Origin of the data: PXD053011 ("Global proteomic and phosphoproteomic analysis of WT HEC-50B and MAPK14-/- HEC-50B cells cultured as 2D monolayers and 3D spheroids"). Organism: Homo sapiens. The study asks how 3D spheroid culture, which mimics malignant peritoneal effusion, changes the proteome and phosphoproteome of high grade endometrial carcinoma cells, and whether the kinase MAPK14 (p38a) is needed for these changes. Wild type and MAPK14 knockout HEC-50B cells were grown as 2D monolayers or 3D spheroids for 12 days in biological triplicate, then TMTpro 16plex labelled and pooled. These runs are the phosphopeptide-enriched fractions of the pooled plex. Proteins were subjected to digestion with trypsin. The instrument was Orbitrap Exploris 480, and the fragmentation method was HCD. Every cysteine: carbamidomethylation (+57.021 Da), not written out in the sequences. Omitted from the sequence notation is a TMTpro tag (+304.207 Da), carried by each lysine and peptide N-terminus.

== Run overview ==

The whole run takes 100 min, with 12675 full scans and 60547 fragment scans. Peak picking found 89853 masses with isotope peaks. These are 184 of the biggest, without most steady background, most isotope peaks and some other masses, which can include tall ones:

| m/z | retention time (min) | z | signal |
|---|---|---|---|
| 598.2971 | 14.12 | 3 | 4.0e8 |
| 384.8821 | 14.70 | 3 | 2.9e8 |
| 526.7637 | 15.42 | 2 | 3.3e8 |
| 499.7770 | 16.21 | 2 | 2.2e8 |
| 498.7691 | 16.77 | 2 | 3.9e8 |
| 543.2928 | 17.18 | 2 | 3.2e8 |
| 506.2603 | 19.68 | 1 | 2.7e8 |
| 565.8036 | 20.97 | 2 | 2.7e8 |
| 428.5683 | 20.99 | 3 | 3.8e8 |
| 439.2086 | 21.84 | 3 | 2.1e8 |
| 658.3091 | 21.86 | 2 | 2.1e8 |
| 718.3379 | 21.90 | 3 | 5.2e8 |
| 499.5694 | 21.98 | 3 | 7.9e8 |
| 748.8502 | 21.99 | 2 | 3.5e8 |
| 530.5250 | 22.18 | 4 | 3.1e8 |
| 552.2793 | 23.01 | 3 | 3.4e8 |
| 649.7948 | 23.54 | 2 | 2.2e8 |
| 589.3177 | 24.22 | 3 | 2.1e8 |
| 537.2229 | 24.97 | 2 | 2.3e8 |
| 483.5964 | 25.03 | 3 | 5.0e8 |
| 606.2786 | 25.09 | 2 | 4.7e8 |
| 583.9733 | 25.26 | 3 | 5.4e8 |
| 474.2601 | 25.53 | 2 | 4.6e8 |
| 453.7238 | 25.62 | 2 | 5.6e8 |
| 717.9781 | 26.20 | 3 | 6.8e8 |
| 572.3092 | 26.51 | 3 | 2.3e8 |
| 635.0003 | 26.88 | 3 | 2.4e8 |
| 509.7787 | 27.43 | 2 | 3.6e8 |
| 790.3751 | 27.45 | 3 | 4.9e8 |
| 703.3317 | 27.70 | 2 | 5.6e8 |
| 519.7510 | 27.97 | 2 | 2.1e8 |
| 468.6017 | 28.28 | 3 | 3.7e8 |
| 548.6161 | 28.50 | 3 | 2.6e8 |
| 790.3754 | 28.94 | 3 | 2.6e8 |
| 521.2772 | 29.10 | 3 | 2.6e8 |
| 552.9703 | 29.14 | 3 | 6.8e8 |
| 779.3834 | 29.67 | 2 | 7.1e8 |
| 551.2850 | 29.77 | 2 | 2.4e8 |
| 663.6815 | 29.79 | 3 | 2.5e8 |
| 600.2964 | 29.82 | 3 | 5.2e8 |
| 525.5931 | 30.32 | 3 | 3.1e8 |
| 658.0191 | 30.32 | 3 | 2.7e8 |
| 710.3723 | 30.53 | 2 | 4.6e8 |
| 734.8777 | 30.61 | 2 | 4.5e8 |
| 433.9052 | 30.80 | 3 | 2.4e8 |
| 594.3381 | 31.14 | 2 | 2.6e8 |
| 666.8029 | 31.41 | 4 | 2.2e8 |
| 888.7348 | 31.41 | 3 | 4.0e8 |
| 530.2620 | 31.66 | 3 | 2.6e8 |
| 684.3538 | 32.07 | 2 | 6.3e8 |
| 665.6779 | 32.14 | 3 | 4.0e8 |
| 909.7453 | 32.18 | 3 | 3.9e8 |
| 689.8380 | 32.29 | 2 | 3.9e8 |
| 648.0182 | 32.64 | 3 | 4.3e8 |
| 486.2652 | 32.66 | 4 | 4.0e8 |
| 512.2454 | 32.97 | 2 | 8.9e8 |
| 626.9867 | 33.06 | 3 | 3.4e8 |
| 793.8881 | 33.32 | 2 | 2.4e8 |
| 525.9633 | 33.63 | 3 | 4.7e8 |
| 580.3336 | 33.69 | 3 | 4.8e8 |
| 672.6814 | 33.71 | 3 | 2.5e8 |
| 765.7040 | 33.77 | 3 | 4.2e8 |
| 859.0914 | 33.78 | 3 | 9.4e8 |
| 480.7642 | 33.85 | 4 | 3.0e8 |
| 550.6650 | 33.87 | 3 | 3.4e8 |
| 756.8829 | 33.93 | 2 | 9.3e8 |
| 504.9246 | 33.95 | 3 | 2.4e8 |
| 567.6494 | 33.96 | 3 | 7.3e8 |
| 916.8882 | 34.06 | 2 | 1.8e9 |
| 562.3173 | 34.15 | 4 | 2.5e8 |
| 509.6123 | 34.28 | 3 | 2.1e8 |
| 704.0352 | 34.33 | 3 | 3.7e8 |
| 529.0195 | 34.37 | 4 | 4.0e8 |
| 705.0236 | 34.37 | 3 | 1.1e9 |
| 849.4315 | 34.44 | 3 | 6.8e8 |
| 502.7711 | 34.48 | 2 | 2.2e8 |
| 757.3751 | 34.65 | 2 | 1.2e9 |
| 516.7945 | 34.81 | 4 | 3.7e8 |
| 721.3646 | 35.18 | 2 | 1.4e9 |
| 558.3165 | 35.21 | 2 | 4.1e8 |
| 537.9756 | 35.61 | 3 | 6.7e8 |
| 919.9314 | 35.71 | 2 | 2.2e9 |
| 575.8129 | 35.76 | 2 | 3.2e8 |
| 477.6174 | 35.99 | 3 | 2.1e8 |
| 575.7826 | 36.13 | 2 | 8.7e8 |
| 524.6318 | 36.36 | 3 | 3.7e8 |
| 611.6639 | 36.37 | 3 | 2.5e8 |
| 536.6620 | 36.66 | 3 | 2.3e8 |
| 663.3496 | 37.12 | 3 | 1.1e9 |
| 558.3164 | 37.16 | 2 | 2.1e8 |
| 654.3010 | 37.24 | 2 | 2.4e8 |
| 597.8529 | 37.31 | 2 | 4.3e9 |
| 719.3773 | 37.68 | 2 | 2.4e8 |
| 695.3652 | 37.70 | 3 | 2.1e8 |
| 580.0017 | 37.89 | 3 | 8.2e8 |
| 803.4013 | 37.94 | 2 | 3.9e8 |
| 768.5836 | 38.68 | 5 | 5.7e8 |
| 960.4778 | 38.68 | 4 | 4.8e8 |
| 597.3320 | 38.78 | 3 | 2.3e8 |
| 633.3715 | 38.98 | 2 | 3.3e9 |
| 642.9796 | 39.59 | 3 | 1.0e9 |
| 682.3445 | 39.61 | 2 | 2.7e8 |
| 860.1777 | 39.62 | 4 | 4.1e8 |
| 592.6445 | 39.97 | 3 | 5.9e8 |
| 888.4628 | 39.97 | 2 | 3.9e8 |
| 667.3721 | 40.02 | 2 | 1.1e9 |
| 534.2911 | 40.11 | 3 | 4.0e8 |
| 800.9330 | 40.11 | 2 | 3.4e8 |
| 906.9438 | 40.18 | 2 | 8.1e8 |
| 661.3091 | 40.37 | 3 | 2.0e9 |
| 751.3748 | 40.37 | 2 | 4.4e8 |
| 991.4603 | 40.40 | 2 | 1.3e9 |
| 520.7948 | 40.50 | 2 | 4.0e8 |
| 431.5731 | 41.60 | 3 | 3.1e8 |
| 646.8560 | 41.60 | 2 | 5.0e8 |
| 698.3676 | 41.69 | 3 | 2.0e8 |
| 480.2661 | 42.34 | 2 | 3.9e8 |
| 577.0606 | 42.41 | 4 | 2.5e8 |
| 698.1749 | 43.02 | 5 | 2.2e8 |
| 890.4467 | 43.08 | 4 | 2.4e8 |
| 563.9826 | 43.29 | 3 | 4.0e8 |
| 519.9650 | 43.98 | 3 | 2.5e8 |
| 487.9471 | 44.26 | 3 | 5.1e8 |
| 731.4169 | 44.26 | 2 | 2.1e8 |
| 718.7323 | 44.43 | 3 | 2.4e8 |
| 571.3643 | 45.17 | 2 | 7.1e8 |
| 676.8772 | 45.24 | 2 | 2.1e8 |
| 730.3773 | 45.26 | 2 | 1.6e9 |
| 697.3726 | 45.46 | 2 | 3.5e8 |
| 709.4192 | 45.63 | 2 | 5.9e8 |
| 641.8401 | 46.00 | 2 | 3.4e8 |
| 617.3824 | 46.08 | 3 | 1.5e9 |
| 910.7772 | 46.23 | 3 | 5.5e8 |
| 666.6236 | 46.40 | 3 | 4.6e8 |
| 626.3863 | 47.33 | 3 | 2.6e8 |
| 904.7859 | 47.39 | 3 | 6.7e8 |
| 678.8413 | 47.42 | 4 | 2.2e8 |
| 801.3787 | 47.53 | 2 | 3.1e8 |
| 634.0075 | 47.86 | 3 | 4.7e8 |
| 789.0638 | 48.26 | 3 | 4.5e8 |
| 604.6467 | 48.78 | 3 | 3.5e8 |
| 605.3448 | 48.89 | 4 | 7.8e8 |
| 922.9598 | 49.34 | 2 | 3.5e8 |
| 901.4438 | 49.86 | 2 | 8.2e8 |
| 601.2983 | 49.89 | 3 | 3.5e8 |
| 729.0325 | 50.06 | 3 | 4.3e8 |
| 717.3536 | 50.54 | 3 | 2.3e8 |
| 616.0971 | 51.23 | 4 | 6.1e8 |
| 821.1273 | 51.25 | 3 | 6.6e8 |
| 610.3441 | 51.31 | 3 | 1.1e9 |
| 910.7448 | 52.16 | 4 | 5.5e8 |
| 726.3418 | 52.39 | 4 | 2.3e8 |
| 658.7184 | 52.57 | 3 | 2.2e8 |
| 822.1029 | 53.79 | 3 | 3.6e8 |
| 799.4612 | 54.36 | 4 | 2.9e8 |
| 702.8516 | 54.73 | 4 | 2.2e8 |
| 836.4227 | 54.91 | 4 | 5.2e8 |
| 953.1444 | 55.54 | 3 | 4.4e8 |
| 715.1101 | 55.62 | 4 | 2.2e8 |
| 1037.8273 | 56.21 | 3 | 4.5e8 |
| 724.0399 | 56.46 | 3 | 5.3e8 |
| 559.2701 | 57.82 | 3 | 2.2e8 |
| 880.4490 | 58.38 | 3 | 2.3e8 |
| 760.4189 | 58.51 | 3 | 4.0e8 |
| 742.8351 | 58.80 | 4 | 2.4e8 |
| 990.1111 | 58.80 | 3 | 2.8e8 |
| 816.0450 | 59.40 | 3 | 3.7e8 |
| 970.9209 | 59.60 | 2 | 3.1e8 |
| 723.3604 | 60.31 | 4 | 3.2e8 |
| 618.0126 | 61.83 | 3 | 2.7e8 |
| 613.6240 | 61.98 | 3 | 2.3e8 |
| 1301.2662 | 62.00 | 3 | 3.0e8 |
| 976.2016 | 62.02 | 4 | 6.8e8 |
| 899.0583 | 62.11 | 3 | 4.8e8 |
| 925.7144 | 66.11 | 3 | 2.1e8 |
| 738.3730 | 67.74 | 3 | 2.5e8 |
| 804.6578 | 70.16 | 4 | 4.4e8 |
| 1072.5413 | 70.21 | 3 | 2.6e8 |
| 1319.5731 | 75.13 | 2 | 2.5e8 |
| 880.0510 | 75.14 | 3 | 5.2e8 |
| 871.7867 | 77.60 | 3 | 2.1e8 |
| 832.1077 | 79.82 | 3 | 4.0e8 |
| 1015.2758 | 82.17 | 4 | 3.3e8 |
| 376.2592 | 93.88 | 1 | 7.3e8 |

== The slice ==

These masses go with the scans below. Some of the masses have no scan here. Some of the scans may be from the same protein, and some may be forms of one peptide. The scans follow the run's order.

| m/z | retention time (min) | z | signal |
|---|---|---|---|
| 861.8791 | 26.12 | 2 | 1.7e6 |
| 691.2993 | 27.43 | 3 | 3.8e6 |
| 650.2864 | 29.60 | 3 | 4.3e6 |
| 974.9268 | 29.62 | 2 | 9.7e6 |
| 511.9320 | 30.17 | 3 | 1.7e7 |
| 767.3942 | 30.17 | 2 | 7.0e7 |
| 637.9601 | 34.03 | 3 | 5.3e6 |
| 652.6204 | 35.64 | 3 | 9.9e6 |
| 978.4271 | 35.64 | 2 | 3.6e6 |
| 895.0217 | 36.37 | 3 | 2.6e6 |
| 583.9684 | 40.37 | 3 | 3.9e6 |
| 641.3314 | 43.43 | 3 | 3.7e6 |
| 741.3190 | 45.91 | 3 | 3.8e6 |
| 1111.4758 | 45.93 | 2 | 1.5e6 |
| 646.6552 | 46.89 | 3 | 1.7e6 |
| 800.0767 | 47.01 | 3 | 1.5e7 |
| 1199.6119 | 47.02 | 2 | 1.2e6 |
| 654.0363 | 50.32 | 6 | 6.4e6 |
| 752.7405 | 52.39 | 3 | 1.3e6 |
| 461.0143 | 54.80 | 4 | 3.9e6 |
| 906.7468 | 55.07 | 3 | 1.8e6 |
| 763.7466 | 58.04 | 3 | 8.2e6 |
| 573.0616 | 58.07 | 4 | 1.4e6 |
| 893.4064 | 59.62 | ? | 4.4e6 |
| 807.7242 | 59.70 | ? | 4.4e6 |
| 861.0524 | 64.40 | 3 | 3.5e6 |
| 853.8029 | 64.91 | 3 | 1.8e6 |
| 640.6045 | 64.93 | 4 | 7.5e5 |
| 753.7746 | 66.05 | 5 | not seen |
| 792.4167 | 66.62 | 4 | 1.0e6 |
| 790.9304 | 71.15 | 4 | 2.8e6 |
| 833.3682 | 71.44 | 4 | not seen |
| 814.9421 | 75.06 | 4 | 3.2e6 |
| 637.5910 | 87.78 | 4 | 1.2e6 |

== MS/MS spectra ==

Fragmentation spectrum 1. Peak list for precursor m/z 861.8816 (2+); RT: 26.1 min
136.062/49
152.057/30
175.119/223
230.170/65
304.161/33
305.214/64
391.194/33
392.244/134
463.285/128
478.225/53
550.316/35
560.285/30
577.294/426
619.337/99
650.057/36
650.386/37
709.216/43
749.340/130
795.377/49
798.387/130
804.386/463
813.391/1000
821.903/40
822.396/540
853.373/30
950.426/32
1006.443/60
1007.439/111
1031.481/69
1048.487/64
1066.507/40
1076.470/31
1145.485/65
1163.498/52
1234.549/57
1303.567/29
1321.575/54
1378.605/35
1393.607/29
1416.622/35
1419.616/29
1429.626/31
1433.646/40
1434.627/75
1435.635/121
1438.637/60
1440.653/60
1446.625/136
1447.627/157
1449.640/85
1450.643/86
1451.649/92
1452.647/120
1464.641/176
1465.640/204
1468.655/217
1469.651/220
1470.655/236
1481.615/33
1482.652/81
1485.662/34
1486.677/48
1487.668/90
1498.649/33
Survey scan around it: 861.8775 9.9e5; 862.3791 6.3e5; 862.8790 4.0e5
Fragment assignments:
- 175.119: y1
- 304.161: y2
- 391.194: y3
- 478.225: y4
- 577.294: y5
- 749.340: y7
- 1006.443: y10
- 392.244: b1
- 463.285: b2
- 550.316: b3
- 619.337: b4-98
- 1048.487: b9-98
- 853.373: parent-17^2
- 305.214: intact tag
ID: SASS[+79.9663]GAEGDVSSER (confidence 98%)

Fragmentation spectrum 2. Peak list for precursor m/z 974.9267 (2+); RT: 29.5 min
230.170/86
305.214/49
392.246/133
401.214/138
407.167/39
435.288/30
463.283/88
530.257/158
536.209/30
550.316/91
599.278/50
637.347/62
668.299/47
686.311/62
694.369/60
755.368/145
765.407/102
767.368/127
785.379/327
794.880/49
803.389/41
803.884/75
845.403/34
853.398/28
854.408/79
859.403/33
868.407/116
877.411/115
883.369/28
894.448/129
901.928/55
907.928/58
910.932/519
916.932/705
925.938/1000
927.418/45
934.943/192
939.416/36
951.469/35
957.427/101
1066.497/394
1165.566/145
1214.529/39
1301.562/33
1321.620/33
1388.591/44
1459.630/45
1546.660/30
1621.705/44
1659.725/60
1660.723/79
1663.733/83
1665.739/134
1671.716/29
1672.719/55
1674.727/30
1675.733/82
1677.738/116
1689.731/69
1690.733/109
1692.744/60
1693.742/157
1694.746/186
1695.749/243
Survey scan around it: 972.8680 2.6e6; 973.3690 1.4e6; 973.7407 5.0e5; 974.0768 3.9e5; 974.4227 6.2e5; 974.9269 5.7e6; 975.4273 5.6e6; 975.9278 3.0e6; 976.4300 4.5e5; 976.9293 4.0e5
Against scan 1, the neutral mass is about 226.09 Da heavier. Shared peaks include scan 1's b1, b2 and b3. Moved by the same mass: that scan's y1 to 401.214 (y3 here), y2 to 530.257 (y4 here).
Fragment assignments:
- 401.214: y3
- 530.257: y4
- 392.246: b1
- 463.283: b2
- 550.316: b3
- 637.347: b4
- 694.369: b5
- 765.407: b6
- 894.448: b7
- 951.469: b8
- 1066.497: b9
- 1165.566: b10
- 599.278: y5-98
- 686.311: y6-98
- 785.379: y7-98
- 957.427: y9-98
- 1214.529: y12-98
- 1301.562: y13-98
- 1388.591: y14-98
- 1459.630: y15-98
- 1321.620: b12-98
- 803.884: b14-98^2
- 868.407: b15-98^2
- 435.288: a2
- 925.938: parent-98^2
- 305.214: intact tag
ID: SASSGAEGDVSS[+79.9663]EREP (confidence 95%)

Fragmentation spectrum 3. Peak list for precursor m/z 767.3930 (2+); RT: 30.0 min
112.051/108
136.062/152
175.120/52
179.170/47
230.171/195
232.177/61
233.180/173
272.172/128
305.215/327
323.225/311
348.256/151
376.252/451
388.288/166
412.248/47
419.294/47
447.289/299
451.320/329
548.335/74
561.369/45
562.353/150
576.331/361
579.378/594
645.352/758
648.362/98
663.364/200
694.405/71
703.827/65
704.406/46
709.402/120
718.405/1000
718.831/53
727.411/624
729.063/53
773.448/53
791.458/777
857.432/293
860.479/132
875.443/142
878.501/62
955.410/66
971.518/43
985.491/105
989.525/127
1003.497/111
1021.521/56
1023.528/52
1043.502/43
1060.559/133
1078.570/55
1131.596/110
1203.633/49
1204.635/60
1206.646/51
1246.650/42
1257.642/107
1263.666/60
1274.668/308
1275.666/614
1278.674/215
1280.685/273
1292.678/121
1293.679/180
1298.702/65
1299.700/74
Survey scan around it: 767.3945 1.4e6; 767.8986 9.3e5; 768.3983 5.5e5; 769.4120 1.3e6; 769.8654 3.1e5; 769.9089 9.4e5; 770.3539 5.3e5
Fragment assignments:
- 451.320: y1
- 579.378: y2
- 694.405: y3
- 791.458: y4
- 376.252: b1
- 447.289: b2
- 576.331: b3
- 955.410: b6
- 561.369: y2-18
- 562.353: y2-17
- 773.448: y4-18
- 860.479: y5-98
- 989.525: y6-98
- 1060.559: y7-98
- 645.352: b4-98
- 857.432: b6-98
- 985.491: b7-98
- 348.256: a1
- 419.294: a2
- 548.335: a3
- 718.405: parent-98^2
- 305.215: intact tag
ID: AAES[+79.9663]PDQK (confidence 99%)

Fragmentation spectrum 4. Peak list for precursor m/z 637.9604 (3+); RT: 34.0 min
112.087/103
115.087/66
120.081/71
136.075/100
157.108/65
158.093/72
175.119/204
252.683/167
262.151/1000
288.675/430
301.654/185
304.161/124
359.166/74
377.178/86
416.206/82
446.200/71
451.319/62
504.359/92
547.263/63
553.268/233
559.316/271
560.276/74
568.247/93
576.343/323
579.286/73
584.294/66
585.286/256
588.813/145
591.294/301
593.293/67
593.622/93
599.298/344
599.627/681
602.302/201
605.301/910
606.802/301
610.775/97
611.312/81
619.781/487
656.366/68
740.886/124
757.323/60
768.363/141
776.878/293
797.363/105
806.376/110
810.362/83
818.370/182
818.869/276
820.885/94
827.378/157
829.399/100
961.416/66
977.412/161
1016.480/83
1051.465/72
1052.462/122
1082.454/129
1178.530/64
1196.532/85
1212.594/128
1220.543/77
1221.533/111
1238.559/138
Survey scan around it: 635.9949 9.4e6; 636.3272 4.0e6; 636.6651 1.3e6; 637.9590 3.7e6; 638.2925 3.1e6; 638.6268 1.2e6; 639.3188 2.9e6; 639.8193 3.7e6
Fragment assignments:
- 175.119: y1
- 262.151: y2
- 377.178: y3
- 576.343: b2
- 288.675: b2^2
- 1212.594: b8
- 606.802: b8^2
- 157.108: y1-18
- 158.093: y1-17
- 359.166: y3-18
- 602.302: y5-98
- 301.654: y5-98^2
- 1238.559: y11-98
- 619.781: y11-98^2
- 559.316: b2-17
- 656.366: b3-17
- 776.878: b11-98^2
- 605.301: parent-98^3
- 112.087: imm. R-17
- 120.081: imm. F
- 136.075: imm. Y
ID: RDPYGFGDS[+79.9663]RDSR (confidence 90%)

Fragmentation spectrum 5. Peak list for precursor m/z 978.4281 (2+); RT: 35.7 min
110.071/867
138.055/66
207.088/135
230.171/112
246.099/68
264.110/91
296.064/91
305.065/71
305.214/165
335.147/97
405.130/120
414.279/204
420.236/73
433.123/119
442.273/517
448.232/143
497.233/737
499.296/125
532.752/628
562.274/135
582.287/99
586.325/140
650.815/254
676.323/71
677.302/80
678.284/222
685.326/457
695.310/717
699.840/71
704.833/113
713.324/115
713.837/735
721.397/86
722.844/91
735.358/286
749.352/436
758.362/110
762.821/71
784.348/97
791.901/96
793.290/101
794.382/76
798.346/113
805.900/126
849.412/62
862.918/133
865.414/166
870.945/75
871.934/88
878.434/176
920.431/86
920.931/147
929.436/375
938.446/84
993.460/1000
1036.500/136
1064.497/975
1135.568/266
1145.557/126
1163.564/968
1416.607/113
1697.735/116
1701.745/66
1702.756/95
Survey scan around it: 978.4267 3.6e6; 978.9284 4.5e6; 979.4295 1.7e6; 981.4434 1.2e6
Fragment assignments:
- 793.290: y7
- 442.273: b1
- 499.296: b2
- 586.325: b3
- 878.434: b5
- 993.460: b6
- 1064.497: b7
- 532.752: b7^2
- 1163.564: b8
- 582.287: b8^2
- 650.815: b9^2
- 762.821: b11^2
- 798.346: b12^2
- 695.310: y7-98
- 794.382: y8-98
- 865.414: y9-98
- 1416.607: y14-98
- 1145.557: b8-18
- 685.326: b10-98^2
- 713.837: b11-98^2
- 749.352: b12-98^2
- 805.900: b13-98^2
- 862.918: b14-98^2
- 414.279: a1
- 1036.500: a7
- 1135.568: a8
- 929.436: parent-98^2
- 296.064: internal S[+79.9663]GA
- 305.065: internal HS[+79.9663]
- 433.123: internal HS[+79.9663]GA
- 110.071: imm. H
- 305.214: intact tag
ID: HGSYEDAVHS[+79.9663]GALND (confidence 99%)

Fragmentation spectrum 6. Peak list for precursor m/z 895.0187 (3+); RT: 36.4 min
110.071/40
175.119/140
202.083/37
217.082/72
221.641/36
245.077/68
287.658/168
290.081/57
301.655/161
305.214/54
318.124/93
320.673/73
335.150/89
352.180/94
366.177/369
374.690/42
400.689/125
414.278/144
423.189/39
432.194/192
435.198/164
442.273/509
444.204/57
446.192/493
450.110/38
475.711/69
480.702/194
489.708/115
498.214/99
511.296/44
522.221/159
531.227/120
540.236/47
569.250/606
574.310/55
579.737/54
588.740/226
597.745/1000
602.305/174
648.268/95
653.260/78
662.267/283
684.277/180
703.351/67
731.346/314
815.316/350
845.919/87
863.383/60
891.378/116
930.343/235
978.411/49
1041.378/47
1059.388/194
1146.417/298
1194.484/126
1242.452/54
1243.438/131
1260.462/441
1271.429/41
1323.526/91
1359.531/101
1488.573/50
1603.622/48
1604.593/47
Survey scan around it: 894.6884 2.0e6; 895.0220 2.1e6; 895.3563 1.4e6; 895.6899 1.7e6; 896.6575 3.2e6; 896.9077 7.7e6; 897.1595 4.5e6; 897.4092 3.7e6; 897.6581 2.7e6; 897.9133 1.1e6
Fragment assignments: none made
ID: none found

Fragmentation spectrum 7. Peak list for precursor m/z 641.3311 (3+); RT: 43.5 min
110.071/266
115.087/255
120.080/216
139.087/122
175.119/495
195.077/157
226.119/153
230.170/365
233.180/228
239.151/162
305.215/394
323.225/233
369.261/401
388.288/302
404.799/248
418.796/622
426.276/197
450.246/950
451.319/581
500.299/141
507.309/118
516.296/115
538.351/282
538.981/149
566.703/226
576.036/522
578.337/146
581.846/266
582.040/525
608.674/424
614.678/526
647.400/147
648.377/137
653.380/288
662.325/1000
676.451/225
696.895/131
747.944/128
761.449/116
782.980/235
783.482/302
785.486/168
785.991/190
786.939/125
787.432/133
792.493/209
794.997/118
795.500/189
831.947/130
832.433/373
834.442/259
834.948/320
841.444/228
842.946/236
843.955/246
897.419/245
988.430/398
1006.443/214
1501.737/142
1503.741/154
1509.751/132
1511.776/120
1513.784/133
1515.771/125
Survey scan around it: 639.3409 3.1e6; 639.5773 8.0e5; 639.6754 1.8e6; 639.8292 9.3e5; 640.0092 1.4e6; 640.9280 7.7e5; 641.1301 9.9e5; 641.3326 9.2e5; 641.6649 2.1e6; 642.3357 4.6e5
Fragment assignments:
- 175.119: y1
- 450.246: y3
- 662.325: y5
- 369.261: b1^2
- 418.796: b2^2
- 988.430: y8-98
- 581.846: b5-98^2
- 608.674: parent-98^3
- 120.080: imm. F
- 305.215: intact tag
ID: KVPCS[+79.9663]PDFQR (confidence 99%)

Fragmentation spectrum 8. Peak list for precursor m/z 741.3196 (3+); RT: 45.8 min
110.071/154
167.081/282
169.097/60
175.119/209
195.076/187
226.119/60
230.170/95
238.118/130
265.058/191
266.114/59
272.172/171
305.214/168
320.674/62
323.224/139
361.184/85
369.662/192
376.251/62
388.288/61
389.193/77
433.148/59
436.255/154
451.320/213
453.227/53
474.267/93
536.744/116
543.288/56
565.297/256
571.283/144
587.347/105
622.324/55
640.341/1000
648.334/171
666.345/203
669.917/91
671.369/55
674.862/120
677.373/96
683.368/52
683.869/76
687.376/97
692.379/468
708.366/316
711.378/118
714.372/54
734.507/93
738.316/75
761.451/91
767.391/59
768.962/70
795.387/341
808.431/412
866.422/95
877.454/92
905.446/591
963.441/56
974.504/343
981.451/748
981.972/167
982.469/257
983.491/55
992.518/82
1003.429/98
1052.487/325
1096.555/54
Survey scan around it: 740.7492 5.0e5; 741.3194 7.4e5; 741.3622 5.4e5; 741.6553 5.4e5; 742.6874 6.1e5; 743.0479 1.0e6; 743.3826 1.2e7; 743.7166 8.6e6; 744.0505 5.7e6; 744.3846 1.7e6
Fragment assignments:
- 175.119: y1
- 361.184: y3
- 474.267: y4
- 738.316: y6
- 369.662: y6^2
- 436.255: b1
- 565.297: b2
- 666.345: b3
- 795.387: b4
- 866.422: b5
- 981.451: b6
- 1052.487: b7
- 543.288: y5-98
- 640.341: y6-98
- 320.674: y6-98^2
- 711.378: y7-98
- 808.431: y8-98
- 536.744: y10-98^2
- 648.334: b3-18
- 963.441: b6-18
- 767.391: a4
- 169.097: internal AP
- 265.058: internal PS[+79.9663]
- 433.148: internal APS[+79.9663]P
- 305.214: intact tag
ID: METEADAPS[+79.9663]PAPS[+79.9663]LGER (confidence 99%)

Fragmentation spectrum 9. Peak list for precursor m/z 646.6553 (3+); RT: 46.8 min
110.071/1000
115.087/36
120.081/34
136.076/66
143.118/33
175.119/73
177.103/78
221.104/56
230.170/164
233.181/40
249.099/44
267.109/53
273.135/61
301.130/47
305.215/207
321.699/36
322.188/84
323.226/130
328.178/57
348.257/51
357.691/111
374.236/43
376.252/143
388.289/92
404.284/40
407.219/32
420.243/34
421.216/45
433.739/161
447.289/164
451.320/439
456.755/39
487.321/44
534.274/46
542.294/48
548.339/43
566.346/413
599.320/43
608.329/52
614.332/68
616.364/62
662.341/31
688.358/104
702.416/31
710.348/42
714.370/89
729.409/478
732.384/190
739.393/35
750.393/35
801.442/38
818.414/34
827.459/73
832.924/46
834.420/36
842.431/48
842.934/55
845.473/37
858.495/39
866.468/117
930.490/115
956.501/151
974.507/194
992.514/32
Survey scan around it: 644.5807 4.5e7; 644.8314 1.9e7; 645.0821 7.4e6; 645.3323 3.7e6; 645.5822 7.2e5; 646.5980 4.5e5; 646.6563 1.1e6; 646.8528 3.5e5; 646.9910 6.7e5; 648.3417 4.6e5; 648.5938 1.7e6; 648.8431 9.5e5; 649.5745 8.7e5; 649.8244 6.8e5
Fragment assignments:
- 451.320: y1
- 566.346: y2
- 729.409: y3
- 866.468: y4
- 433.739: y4^2
- 376.252: b1
- 447.289: b2
- 548.339: b3
- 732.384: b5-98
- 845.473: b6-98
- 974.507: b7-98
- 348.257: a1
- 249.099: internal EH-18
- 267.109: internal EH
- 273.135: internal HY-28
- 301.130: internal HY
- 110.071: imm. H
- 136.076: imm. Y
- 305.215: intact tag
ID: AATS[+79.9663]DLEHYDK (confidence 95%)

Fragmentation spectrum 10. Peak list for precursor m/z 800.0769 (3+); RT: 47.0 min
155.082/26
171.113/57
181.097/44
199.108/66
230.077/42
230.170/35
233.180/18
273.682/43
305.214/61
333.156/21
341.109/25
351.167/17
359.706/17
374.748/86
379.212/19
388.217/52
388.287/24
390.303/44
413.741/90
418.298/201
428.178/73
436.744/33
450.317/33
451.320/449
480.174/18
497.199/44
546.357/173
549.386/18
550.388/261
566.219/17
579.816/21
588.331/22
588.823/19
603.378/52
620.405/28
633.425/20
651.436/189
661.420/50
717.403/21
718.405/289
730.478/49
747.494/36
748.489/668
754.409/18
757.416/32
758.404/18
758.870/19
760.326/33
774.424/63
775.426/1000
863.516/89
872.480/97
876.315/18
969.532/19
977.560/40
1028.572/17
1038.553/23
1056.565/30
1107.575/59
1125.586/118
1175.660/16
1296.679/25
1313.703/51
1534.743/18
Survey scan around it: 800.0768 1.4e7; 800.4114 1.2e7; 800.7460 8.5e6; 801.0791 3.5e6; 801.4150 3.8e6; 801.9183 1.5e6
Fragment assignments:
- 451.320: y1
- 550.388: y2
- 651.436: y3
- 748.489: y4
- 374.748: y4^2
- 863.516: y5
- 977.560: y6
- 1175.660: y8
- 588.331: y8^2
- 418.298: b1
- 546.357: b2
- 603.378: b3
- 718.405: b4
- 775.426: b5
- 872.480: b6
- 969.532: b7
- 1056.565: b8
- 633.425: y3-18
- 730.478: y4-18
- 579.816: y8-17^2
- 757.416: b5-18
- 758.404: b5-17
- 1038.553: b8-18
- 1125.586: b9-98
- 390.303: a1
- 1028.572: a8
- 155.082: internal GP
- 171.113: internal PT-28
- 181.097: internal PT-18
- 199.108: internal PT
- 230.077: internal ND
- 428.178: internal PTND
- 305.214: intact tag
ID: LQGDGPPSS[+79.9663]PTNDPTVK (confidence 95%)

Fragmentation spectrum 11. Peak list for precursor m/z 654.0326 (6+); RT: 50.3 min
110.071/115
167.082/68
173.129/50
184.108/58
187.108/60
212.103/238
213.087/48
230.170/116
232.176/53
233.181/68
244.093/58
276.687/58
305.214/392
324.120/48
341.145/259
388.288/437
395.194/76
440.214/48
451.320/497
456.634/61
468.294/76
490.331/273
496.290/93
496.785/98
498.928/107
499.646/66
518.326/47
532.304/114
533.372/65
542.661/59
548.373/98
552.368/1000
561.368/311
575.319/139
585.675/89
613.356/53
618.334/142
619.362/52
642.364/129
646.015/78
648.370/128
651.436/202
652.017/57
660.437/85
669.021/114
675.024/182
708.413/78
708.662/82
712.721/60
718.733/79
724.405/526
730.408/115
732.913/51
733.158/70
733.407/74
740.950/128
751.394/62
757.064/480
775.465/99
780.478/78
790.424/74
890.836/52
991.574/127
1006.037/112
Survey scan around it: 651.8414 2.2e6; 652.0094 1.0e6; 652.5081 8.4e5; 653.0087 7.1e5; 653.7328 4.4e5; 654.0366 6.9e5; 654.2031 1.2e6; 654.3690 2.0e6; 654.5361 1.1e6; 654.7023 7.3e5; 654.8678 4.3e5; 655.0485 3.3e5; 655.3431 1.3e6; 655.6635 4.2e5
Fragment assignments:
- 451.320: y1
- 552.368: y2
- 276.687: y2^2
- 651.436: y3
- 780.478: y4
- 991.574: y6
- 496.290: y6^2
- 740.950: y8^2
- 532.304: b5^3
- 575.319: b6^3
- 618.334: b7^3
- 652.017: b8^3
- 757.064: b11^3
- 468.294: b3-98^2
- 341.145: internal PNE
- 440.214: internal PNEV
- 561.368: internal AGK
- 660.437: internal VAGK
- 305.214: intact tag
ID: KES[+79.9663]KEEETSIDVAGKPNEVTK (confidence 70%); alternatively KESKEEETS[+79.9663]IDVAGKPNEVTK (confidence 20%); alternatively KESKEEET[+79.9663]SIDVAGKPNEVTK (confidence 10%)
Same sequence; the site is what is uncertain.

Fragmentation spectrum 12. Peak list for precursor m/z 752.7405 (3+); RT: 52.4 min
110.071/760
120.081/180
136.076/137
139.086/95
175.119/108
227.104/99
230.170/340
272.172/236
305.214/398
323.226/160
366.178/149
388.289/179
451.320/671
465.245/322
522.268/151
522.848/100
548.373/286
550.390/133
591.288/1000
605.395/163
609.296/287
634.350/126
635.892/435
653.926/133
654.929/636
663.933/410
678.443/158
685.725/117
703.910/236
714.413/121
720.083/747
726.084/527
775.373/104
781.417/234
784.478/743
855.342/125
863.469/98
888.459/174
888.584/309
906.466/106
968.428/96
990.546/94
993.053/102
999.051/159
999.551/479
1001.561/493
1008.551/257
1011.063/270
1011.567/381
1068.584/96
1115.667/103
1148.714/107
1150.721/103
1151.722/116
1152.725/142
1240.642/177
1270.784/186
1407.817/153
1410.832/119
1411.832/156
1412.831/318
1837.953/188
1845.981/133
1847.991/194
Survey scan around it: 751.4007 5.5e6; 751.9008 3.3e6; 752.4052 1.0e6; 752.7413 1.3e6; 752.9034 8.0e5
Fragment assignments:
- 451.320: y1
- 550.390: y2
- 678.443: y3
- 888.584: y5
- 522.848: y6^2
- 1270.784: y8
- 635.892: y8^2
- 784.478: y11^2
- 465.245: b1
- 522.268: b2
- 591.288: b3-98
- 775.373: b5-98
- 855.342: b5-18
- 888.459: b6-98
- 968.428: b6-18
- 720.083: parent-98^3
- 305.214: intact tag
ID: CGS[+79.9663]PSLPERPLQVK (confidence 99%)

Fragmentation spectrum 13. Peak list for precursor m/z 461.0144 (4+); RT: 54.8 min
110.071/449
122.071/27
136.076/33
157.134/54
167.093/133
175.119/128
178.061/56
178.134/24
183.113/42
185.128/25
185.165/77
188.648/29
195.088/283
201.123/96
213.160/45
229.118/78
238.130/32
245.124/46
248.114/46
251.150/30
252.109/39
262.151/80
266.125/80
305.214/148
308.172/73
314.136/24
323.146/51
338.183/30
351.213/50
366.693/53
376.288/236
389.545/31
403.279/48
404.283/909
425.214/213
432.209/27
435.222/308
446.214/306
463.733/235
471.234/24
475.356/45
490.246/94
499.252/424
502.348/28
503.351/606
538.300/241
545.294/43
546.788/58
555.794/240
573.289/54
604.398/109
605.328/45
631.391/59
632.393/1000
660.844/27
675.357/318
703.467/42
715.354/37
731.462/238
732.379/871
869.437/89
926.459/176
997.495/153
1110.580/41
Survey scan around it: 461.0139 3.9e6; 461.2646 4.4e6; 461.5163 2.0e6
Fragment assignments:
- 175.119: y1
- 262.151: y2
- 425.214: y3
- 538.300: y4
- 675.357: y5
- 338.183: y5^2
- 732.379: y6
- 366.693: y6^2
- 869.437: y7
- 435.222: y7^2
- 926.459: y8
- 463.733: y8^2
- 997.495: y9
- 499.252: y9^2
- 1110.580: y10
- 555.794: y10^2
- 605.328: y11^2
- 404.283: b1
- 503.351: b2
- 632.393: b3
- 731.462: b4
- 245.124: y2-17
- 715.354: y6-17
- 490.246: y9-18^2
- 546.788: y10-18^2
- 660.844: y12-18^2
- 376.288: a1
- 475.356: a2
- 604.398: a3
- 703.467: a4
- 157.134: internal LA-28
- 167.093: internal GH-28
- 185.128: internal LA
- 185.165: internal VL-28
- 195.088: internal GH
- 201.123: internal VE-28
- 213.160: internal VL
- 229.118: internal VE
- 251.150: internal HL
- 252.109: internal GHG
- 266.125: internal AGH
- 308.172: internal GHL
- 323.146: internal AGHG
- 471.234: internal GHLY
- 110.071: imm. H
- 136.076: imm. Y
- 305.214: intact tag
ID: VVEVLAGHGHLYSR (confidence 99%)

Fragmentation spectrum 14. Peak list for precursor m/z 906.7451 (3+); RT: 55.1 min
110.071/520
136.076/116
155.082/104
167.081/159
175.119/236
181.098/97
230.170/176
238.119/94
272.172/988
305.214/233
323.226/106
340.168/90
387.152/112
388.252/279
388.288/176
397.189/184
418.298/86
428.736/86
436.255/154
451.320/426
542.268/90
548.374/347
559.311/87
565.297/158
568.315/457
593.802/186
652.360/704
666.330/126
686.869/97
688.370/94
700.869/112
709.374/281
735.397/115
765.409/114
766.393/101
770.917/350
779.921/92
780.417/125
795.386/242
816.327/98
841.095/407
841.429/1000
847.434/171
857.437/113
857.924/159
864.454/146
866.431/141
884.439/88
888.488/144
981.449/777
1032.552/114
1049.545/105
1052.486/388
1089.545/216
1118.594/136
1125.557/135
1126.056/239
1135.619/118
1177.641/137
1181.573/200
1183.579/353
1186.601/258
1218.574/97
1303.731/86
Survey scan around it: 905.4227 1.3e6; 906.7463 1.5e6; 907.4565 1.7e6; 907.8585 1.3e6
Fragment assignments:
- 175.119: y1
- 272.172: y2
- 428.736: y7^2
- 436.255: b1
- 565.297: b2
- 795.386: b4
- 866.431: b5
- 981.449: b6
- 1052.486: b7
- 1135.619: y10-98
- 568.315: y10-98^2
- 652.360: y12-98^2
- 1218.574: b9-98
- 387.152: internal EADA
- 305.214: intact tag
ID: METEADAPS[+79.9663]PAPS[+79.9663]LGERLEPR via the M+1 peak (confidence 99%)

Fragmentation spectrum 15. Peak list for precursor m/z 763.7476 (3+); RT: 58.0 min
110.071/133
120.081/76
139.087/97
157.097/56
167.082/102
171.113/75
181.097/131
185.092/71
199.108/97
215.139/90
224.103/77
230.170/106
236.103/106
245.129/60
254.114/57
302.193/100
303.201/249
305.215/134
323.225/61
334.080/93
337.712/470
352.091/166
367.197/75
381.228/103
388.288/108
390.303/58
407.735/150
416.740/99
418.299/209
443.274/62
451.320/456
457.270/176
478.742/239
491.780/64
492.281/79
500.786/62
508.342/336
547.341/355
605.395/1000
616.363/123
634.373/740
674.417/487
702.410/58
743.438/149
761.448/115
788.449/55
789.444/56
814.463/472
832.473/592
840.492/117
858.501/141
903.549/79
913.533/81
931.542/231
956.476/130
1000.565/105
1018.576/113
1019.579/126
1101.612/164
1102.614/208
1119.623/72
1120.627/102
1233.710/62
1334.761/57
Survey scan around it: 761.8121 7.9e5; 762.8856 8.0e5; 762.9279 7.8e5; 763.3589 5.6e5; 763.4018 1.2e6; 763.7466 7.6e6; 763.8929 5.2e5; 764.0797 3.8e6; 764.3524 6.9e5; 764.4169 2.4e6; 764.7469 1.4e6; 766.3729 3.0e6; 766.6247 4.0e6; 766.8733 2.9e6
Fragment assignments:
- 451.320: y1
- 508.342: y2
- 605.395: y3
- 303.201: y3^2
- 956.476: y6
- 478.742: y6^2
- 418.299: b1
- 547.341: b2
- 634.373: b3
- 832.473: b5
- 931.542: b6
- 1018.576: b7
- 1119.623: b8
- 674.417: y4-98
- 337.712: y4-98^2
- 761.448: y5-98
- 381.228: y5-98^2
- 858.501: y6-98
- 616.363: b3-18
- 814.463: b5-18
- 913.533: b6-18
- 1000.565: b7-18
- 1101.612: b8-18
- 390.303: a1
- 903.549: a6
- 157.097: internal SP-28
- 167.082: internal SP-18
- 171.113: internal PT-28
- 181.097: internal PT-18
- 185.092: internal SP
- 199.108: internal PT
- 215.139: internal TL
- 334.080: internal PSS[+79.9663]-18
- 352.091: internal PSS[+79.9663]
- 305.215: intact tag
- 1019.579: b7 13C
- 1102.614: b8-18 13C
ID: LESPTVSTLTPSS[+79.9663]PGK (confidence 98%)

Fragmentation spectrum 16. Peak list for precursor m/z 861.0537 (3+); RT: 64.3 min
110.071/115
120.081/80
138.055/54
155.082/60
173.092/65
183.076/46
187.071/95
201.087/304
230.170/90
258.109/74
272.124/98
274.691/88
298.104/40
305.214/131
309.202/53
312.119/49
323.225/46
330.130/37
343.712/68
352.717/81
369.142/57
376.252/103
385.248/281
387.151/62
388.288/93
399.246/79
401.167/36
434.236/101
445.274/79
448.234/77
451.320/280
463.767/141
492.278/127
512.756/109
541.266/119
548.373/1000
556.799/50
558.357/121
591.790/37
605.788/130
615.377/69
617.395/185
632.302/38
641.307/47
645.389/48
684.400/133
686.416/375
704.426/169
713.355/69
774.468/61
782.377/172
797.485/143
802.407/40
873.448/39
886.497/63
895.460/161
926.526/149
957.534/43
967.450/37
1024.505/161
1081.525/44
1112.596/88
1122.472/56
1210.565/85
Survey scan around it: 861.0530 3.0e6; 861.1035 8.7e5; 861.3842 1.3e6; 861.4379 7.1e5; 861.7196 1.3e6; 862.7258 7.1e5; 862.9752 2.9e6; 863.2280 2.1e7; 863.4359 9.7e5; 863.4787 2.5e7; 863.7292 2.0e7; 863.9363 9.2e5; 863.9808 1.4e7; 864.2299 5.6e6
Fragment assignments:
- 451.320: y1
- 895.460: y5
- 448.234: y5^2
- 1024.505: y6
- 512.756: y6^2
- 1081.525: y7
- 541.266: y7^2
- 1210.565: y8
- 605.788: y8^2
- 305.214: intact tag
ID: EEEEEYEEEGEEEGEK (confidence 90%)

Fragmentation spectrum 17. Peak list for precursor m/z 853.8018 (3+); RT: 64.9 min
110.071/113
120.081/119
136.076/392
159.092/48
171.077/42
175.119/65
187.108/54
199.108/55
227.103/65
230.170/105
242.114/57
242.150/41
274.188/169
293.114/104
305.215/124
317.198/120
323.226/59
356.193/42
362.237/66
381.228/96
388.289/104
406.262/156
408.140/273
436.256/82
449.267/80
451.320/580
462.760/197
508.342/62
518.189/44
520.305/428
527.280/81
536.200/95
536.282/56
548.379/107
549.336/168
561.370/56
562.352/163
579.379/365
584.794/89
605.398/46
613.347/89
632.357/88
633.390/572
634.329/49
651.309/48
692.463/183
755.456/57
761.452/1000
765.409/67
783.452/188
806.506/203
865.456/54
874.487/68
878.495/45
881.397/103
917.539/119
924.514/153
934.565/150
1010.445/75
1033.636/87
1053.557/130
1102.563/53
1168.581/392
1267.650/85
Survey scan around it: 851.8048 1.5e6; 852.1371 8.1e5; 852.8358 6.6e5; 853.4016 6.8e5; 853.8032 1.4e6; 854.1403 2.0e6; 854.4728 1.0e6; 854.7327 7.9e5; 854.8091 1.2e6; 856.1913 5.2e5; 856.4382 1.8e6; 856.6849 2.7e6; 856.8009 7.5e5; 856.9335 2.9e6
Fragment assignments:
- 451.320: y1
- 579.379: y2
- 692.463: y3
- 806.506: y4
- 934.565: y5
- 1033.636: y6
- 362.237: b1
- 449.267: b2
- 520.305: b3
- 633.390: b4
- 761.452: b5
- 924.514: b6
- 1053.557: b7
- 1168.581: b8
- 1267.650: b9
- 561.370: y2-18
- 562.352: y2-17
- 917.539: y5-17
- 605.398: a4
- 187.108: internal VS
- 242.150: internal LQ
- 293.114: internal YE
- 356.193: internal QNL
- 408.140: internal YED
- 536.200: internal QYED
- 136.076: imm. Y
- 305.215: intact tag
ID: GSALQYEDVSTAVQNLQK (confidence 99%)

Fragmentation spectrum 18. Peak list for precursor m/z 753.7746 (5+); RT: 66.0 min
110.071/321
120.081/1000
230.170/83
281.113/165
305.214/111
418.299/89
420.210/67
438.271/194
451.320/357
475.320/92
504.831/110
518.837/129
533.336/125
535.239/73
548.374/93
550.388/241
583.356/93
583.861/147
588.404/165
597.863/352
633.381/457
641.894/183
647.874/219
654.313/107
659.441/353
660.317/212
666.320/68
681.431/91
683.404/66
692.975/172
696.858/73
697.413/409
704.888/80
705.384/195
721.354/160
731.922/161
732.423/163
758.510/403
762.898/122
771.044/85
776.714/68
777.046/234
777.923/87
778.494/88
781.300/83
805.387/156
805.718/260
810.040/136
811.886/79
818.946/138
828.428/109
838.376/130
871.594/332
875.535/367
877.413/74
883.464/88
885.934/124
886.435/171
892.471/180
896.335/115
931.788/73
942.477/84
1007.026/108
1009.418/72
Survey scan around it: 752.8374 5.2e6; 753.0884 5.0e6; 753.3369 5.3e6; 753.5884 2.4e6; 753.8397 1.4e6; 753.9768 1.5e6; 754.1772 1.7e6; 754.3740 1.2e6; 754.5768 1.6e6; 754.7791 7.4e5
Fragment assignments:
- 451.320: y1
- 550.388: y2
- 681.431: y3
- 875.535: y5
- 438.271: y5^2
- 696.858: y9^2
- 811.886: y11^2
- 877.413: y12^2
- 418.299: b1
- 475.320: b2
- 588.404: b3
- 659.441: b4
- 758.510: b5
- 871.594: b6
- 504.831: b7^2
- 533.336: b8^2
- 597.863: b9^2
- 633.381: b10^2
- 697.413: b11^2
- 892.471: b14^2
- 647.874: y9-98^2
- 705.384: y10-98^2
- 762.898: y11-98^2
- 828.428: y12-98^2
- 885.934: y13-98^2
- 942.477: y14-98^2
- 818.946: b13-18^2
- 883.464: b14-18^2
- 110.071: imm. H
- 305.214: intact tag
- 886.435: y13-98^2 13C
ID: LGLAVIHGEAQCTELDMDDGRHS[+79.9663]PPMVK (confidence 99%)

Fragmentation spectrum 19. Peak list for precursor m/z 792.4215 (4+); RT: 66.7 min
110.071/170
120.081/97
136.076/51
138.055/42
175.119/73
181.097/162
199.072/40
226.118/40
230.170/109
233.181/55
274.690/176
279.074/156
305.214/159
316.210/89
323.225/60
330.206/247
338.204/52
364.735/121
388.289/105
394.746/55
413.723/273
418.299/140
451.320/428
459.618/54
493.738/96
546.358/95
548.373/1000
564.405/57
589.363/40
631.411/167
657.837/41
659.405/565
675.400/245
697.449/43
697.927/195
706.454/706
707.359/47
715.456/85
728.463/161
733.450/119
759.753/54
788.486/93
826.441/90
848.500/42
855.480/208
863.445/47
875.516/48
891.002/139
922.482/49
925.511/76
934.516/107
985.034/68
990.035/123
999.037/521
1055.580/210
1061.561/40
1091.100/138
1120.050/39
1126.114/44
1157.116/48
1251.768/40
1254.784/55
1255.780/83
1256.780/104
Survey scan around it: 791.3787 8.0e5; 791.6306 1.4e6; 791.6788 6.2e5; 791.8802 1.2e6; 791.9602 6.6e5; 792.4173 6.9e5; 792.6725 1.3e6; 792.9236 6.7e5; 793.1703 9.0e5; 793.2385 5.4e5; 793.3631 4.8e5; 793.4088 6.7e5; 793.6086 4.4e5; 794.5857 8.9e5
Fragment assignments:
- 451.320: y1
- 548.373: y2
- 274.690: y2^2
- 826.441: y4
- 413.723: y4^2
- 493.738: y5^2
- 418.299: b1
- 546.358: b2
- 675.400: b3
- 788.486: b4
- 875.516: b5
- 697.927: b7^2
- 733.450: b8^2
- 855.480: b10^2
- 891.002: b11^2
- 934.516: b12^2
- 999.037: b13^2
- 1055.580: b14^2
- 1091.100: b15^2
- 631.411: y3-98
- 316.210: y3-98^2
- 728.463: y4-98
- 364.735: y4-98^2
- 925.511: b12-18^2
- 990.035: b13-18^2
- 279.074: internal PT[+79.9663]
- 305.214: intact tag
ID: LQELSSKADEASELACPT[+79.9663]PK (confidence 99%)

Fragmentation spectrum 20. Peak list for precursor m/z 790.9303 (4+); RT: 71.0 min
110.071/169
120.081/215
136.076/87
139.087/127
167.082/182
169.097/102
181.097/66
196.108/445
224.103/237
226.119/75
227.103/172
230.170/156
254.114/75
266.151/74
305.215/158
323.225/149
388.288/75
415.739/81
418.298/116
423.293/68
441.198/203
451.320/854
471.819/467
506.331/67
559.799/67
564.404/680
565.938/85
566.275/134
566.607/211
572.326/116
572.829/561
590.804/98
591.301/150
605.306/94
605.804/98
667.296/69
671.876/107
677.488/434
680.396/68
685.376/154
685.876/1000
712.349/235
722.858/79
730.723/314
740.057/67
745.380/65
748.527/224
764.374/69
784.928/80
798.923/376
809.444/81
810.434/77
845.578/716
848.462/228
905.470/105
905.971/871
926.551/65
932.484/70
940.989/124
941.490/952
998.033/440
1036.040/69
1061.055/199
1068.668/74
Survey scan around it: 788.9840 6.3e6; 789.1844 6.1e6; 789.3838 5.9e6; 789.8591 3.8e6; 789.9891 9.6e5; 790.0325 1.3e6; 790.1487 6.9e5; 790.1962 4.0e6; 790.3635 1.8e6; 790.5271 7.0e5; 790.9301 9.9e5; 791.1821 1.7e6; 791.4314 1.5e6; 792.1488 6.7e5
Fragment assignments:
- 451.320: y1
- 564.404: y2
- 677.488: y3
- 748.527: y4
- 845.578: y5
- 423.293: y5^2
- 471.819: y6^2
- 712.349: b3
- 572.829: b4^2
- 685.876: b6^2
- 798.923: b8^2
- 848.462: b9^2
- 905.971: b10^2
- 941.490: b11^2
- 998.033: b12^2
- 506.331: y7-98^2
- 1068.668: y8-98
- 932.484: b11-18^2
- 1061.055: b14-98^2
- 169.097: internal PA
- 227.103: internal PE
- 266.151: internal PPA
- 441.198: internal PEVD
- 667.296: internal PEPEVD
- 136.076: imm. Y
- 305.215: intact tag
ID: YEDKPEPEVDALGS[+79.9663]PPALLK (confidence 99%)

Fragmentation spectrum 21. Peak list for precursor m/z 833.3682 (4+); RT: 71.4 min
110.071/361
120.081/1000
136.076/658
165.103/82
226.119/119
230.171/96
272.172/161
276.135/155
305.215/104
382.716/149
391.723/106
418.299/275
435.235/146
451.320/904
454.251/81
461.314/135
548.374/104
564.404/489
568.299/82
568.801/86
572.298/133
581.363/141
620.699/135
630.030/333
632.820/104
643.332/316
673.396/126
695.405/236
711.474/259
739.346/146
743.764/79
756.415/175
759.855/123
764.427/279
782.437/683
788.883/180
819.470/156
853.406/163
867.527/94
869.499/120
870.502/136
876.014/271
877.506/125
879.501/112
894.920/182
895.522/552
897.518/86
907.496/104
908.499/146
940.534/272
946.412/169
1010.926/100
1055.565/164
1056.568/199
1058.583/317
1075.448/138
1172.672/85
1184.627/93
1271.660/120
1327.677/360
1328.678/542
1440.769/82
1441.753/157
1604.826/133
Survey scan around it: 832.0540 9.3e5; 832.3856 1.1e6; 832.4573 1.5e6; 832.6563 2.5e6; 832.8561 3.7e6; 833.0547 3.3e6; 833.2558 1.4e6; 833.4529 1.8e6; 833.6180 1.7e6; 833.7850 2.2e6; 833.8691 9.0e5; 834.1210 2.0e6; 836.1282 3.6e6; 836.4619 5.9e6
Fragment assignments:
- 451.320: y1
- 564.404: y2
- 711.474: y3
- 461.314: b1
- 673.396: b3
- 907.496: b5
- 454.251: b5^2
- 568.299: b7^2
- 632.820: b8^2
- 879.501: a5
- 120.081: imm. F
- 136.076: imm. Y
- 305.215: intact tag
- 568.801: b7^2 13C
ID: RPDYAPMES[+79.9663]S[+79.9663]DEEDEEFQFIK (confidence 90%)

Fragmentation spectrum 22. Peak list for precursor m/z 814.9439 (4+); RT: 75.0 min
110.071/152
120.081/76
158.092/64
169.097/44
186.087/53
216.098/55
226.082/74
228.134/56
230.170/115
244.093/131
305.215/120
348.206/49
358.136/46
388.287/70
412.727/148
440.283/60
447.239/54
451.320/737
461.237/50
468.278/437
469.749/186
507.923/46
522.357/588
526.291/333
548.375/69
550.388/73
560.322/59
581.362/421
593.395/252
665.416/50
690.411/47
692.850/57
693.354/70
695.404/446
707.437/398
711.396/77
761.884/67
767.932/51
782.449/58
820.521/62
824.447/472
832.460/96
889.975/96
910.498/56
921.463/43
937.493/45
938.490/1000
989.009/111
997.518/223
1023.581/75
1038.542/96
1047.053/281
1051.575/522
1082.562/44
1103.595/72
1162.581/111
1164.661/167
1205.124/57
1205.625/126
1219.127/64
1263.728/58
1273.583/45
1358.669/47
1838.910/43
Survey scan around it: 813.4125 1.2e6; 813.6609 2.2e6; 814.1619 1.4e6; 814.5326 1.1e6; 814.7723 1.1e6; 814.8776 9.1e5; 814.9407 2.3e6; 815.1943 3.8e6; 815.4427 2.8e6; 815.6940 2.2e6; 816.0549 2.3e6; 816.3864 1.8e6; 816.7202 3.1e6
Fragment assignments:
- 451.320: y1
- 522.357: y2
- 593.395: y3
- 707.437: y4
- 820.521: y5
- 711.396: y10^2
- 767.932: y11^2
- 832.460: y12^2
- 889.975: y13^2
- 997.518: y15^2
- 1047.053: y16^2
- 1103.595: y17^2
- 468.278: b1
- 581.362: b2
- 695.404: b3
- 824.447: b4
- 938.490: b5
- 1051.575: b6
- 1164.661: b7
- 1263.728: b8
- 1082.562: b16^2
- 1162.581: b17^2
- 1219.127: b18^2
- 690.411: y4-17
- 989.009: y15-17^2
- 1038.542: y16-17^2
- 921.463: b5-17
- 440.283: a1
- 910.498: a5
- 1023.581: a6
- 158.092: internal NA-28
- 186.087: internal NA
- 216.098: internal NT
- 226.082: internal NE-18
- 228.134: internal IN
- 244.093: internal NE
- 358.136: internal NEN
- 305.215: intact tag
ID: YINENLIVNTDELGRDCLINAAK (confidence 99%)

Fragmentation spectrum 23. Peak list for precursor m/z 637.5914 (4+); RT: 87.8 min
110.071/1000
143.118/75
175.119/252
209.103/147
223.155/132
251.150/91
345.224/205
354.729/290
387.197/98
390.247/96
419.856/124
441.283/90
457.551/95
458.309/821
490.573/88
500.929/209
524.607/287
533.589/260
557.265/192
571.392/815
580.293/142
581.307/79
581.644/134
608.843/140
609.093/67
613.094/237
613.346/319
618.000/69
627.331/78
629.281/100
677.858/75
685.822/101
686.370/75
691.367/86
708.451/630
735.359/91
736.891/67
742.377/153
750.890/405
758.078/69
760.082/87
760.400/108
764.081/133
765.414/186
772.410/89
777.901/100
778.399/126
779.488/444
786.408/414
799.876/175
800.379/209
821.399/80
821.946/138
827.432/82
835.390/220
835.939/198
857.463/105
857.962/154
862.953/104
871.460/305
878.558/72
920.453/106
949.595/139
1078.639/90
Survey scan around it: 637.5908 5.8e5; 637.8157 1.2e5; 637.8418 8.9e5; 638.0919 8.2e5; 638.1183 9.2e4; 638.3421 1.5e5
Fragment assignments:
- 175.119: y1
- 345.224: y3
- 458.309: y4
- 571.392: y5
- 708.451: y6
- 354.729: y6^2
- 779.488: y7
- 390.247: y7^2
- 878.558: y8
- 949.595: y9
- 1078.639: y10
- 691.367: b3
- 629.281: b7^2
- 419.856: b7^3
- 685.822: b8^2
- 457.551: b8^3
- 735.359: b9^2
- 490.573: b9^3
- 799.876: b10^2
- 533.589: b10^3
- 835.390: b11^2
- 557.265: b11^3
- 920.453: b13^2
- 441.283: y4-17
- 580.293: b7-98^2
- 686.370: b9-98^2
- 750.890: b10-98^2
- 786.408: b11-98^2
- 835.939: b12-98^2
- 871.460: b13-98^2
- 613.094: parent-98^4
- 209.103: internal AH
- 223.155: internal HI-28
- 251.150: internal HI
- 110.071: imm. H
- 613.346: parent-98^4 13C
- 800.379: b10^2 13C
ID: DRDS[+79.9663]QRDLVEAVAHILGIR (confidence 99%)

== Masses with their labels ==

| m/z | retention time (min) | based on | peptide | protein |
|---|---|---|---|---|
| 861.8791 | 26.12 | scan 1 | SASS[+79.9663]GAEGDVSSER | DTD1 |
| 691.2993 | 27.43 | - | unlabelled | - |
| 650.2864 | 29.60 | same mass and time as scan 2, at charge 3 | SASSGAEGDVSS[+79.9663]EREP | DTD1 |
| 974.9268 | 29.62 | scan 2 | SASSGAEGDVSS[+79.9663]EREP | DTD1 |
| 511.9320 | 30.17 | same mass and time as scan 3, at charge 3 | AAES[+79.9663]PDQK | SLC16A1 |
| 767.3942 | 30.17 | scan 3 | AAES[+79.9663]PDQK | SLC16A1 |
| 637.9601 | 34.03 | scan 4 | RDPYGFGDS[+79.9663]RDSR | NCOA5 |
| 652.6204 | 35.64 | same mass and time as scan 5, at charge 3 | HGSYEDAVHS[+79.9663]GALND | TCP1 |
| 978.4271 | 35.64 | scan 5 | HGSYEDAVHS[+79.9663]GALND | TCP1 |
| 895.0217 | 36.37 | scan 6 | unlabelled | - |
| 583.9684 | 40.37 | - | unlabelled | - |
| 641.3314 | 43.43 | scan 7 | KVPCS[+79.9663]PDFQR | CRYBG3 |
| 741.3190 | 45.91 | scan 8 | METEADAPS[+79.9663]PAPS[+79.9663]LGER | CHD3 |
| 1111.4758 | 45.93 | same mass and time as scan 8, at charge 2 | METEADAPS[+79.9663]PAPS[+79.9663]LGER | CHD3 |
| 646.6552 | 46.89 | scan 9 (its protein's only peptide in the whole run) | AATS[+79.9663]DLEHYDK | NUCB2 (rests on one peptide) |
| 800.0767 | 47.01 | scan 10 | LQGDGPPSS[+79.9663]PTNDPTVK | CHD3 |
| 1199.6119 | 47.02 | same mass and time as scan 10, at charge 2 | LQGDGPPSS[+79.9663]PTNDPTVK | CHD3 |
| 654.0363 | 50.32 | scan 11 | KES[+79.9663]KEEETSIDVAGKPNEVTK (site uncertain) | SLC16A1 |
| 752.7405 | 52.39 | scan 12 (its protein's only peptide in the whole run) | CGS[+79.9663]PSLPERPLQVK | PPIL6 (rests on one peptide) |
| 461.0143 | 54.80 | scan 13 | VVEVLAGHGHLYSR | FASN |
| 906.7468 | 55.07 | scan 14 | METEADAPS[+79.9663]PAPS[+79.9663]LGERLEPR via the M+1 peak | CHD3 |
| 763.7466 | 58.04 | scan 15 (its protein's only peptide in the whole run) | LESPTVSTLTPSS[+79.9663]PGK | PYCR2 (rests on one peptide) |
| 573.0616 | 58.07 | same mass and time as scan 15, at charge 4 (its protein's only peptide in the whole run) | LESPTVSTLTPSS[+79.9663]PGK | PYCR2 (rests on one peptide) |
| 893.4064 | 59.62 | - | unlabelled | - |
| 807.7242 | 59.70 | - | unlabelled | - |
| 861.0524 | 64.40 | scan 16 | EEEEEYEEEGEEEGEK | CHD3 |
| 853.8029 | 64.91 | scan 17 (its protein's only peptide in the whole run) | GSALQYEDVSTAVQNLQK | VTA1 (rests on one peptide) |
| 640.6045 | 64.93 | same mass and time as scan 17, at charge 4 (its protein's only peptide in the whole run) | GSALQYEDVSTAVQNLQK | VTA1 (rests on one peptide) |
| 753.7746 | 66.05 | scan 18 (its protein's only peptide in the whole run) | LGLAVIHGEAQCTELDMDDGRHS[+79.9663]PPMVK | PRPSAP1 (rests on one peptide) |
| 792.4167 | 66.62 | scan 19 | LQELSSKADEASELACPT[+79.9663]PK | FASN |
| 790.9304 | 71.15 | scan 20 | YEDKPEPEVDALGS[+79.9663]PPALLK | CRYBG3 |
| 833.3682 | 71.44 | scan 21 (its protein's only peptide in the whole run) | RPDYAPMES[+79.9663]S[+79.9663]DEEDEEFQFIK | MFAP1 (rests on one peptide) |
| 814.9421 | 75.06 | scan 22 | YINENLIVNTDELGRDCLINAAK | TCP1 |
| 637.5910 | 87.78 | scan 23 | DRDS[+79.9663]QRDLVEAVAHILGIR | FASN |

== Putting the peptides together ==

- Scans 1 and 2: 2 peptides of D-aminoacyl-tRNA deacylase 1 (DTD1, Q8TEA8). These scans cover residues 194-209 of its 209 residues.
- Scans 3 and 11: 2 peptides of Monocarboxylate transporter 1 (SLC16A1, P53985). These scans cover residues 459-487 of its 500 residues.
- Scans 5 and 22: 2 peptides of T-complex protein 1 subunit alpha (TCP1, P17987). These scans cover residues 131-153 and 542-556 of its 556 residues.
- Scans 7 and 20: 2 peptides of Very large A-kinase anchor protein (CRYBG3, Q68DQ2). These scans cover residues 391-400 and 918-937 of its 2970 residues.
- Scans 8, 10, 14 and 16: 4 peptides of Chromodomain-helicase-DNA-binding protein 3 (CHD3, Q12873). These scans cover residues 434-449, 705-721 and 1593-1613 of its 2000 residues.
- Scans 13, 19 and 23: 3 peptides of Fatty acid synthase (FASN, P49327). These scans cover residues 1242-1255, 2120-2138 and 2187-2206 of its 2511 residues.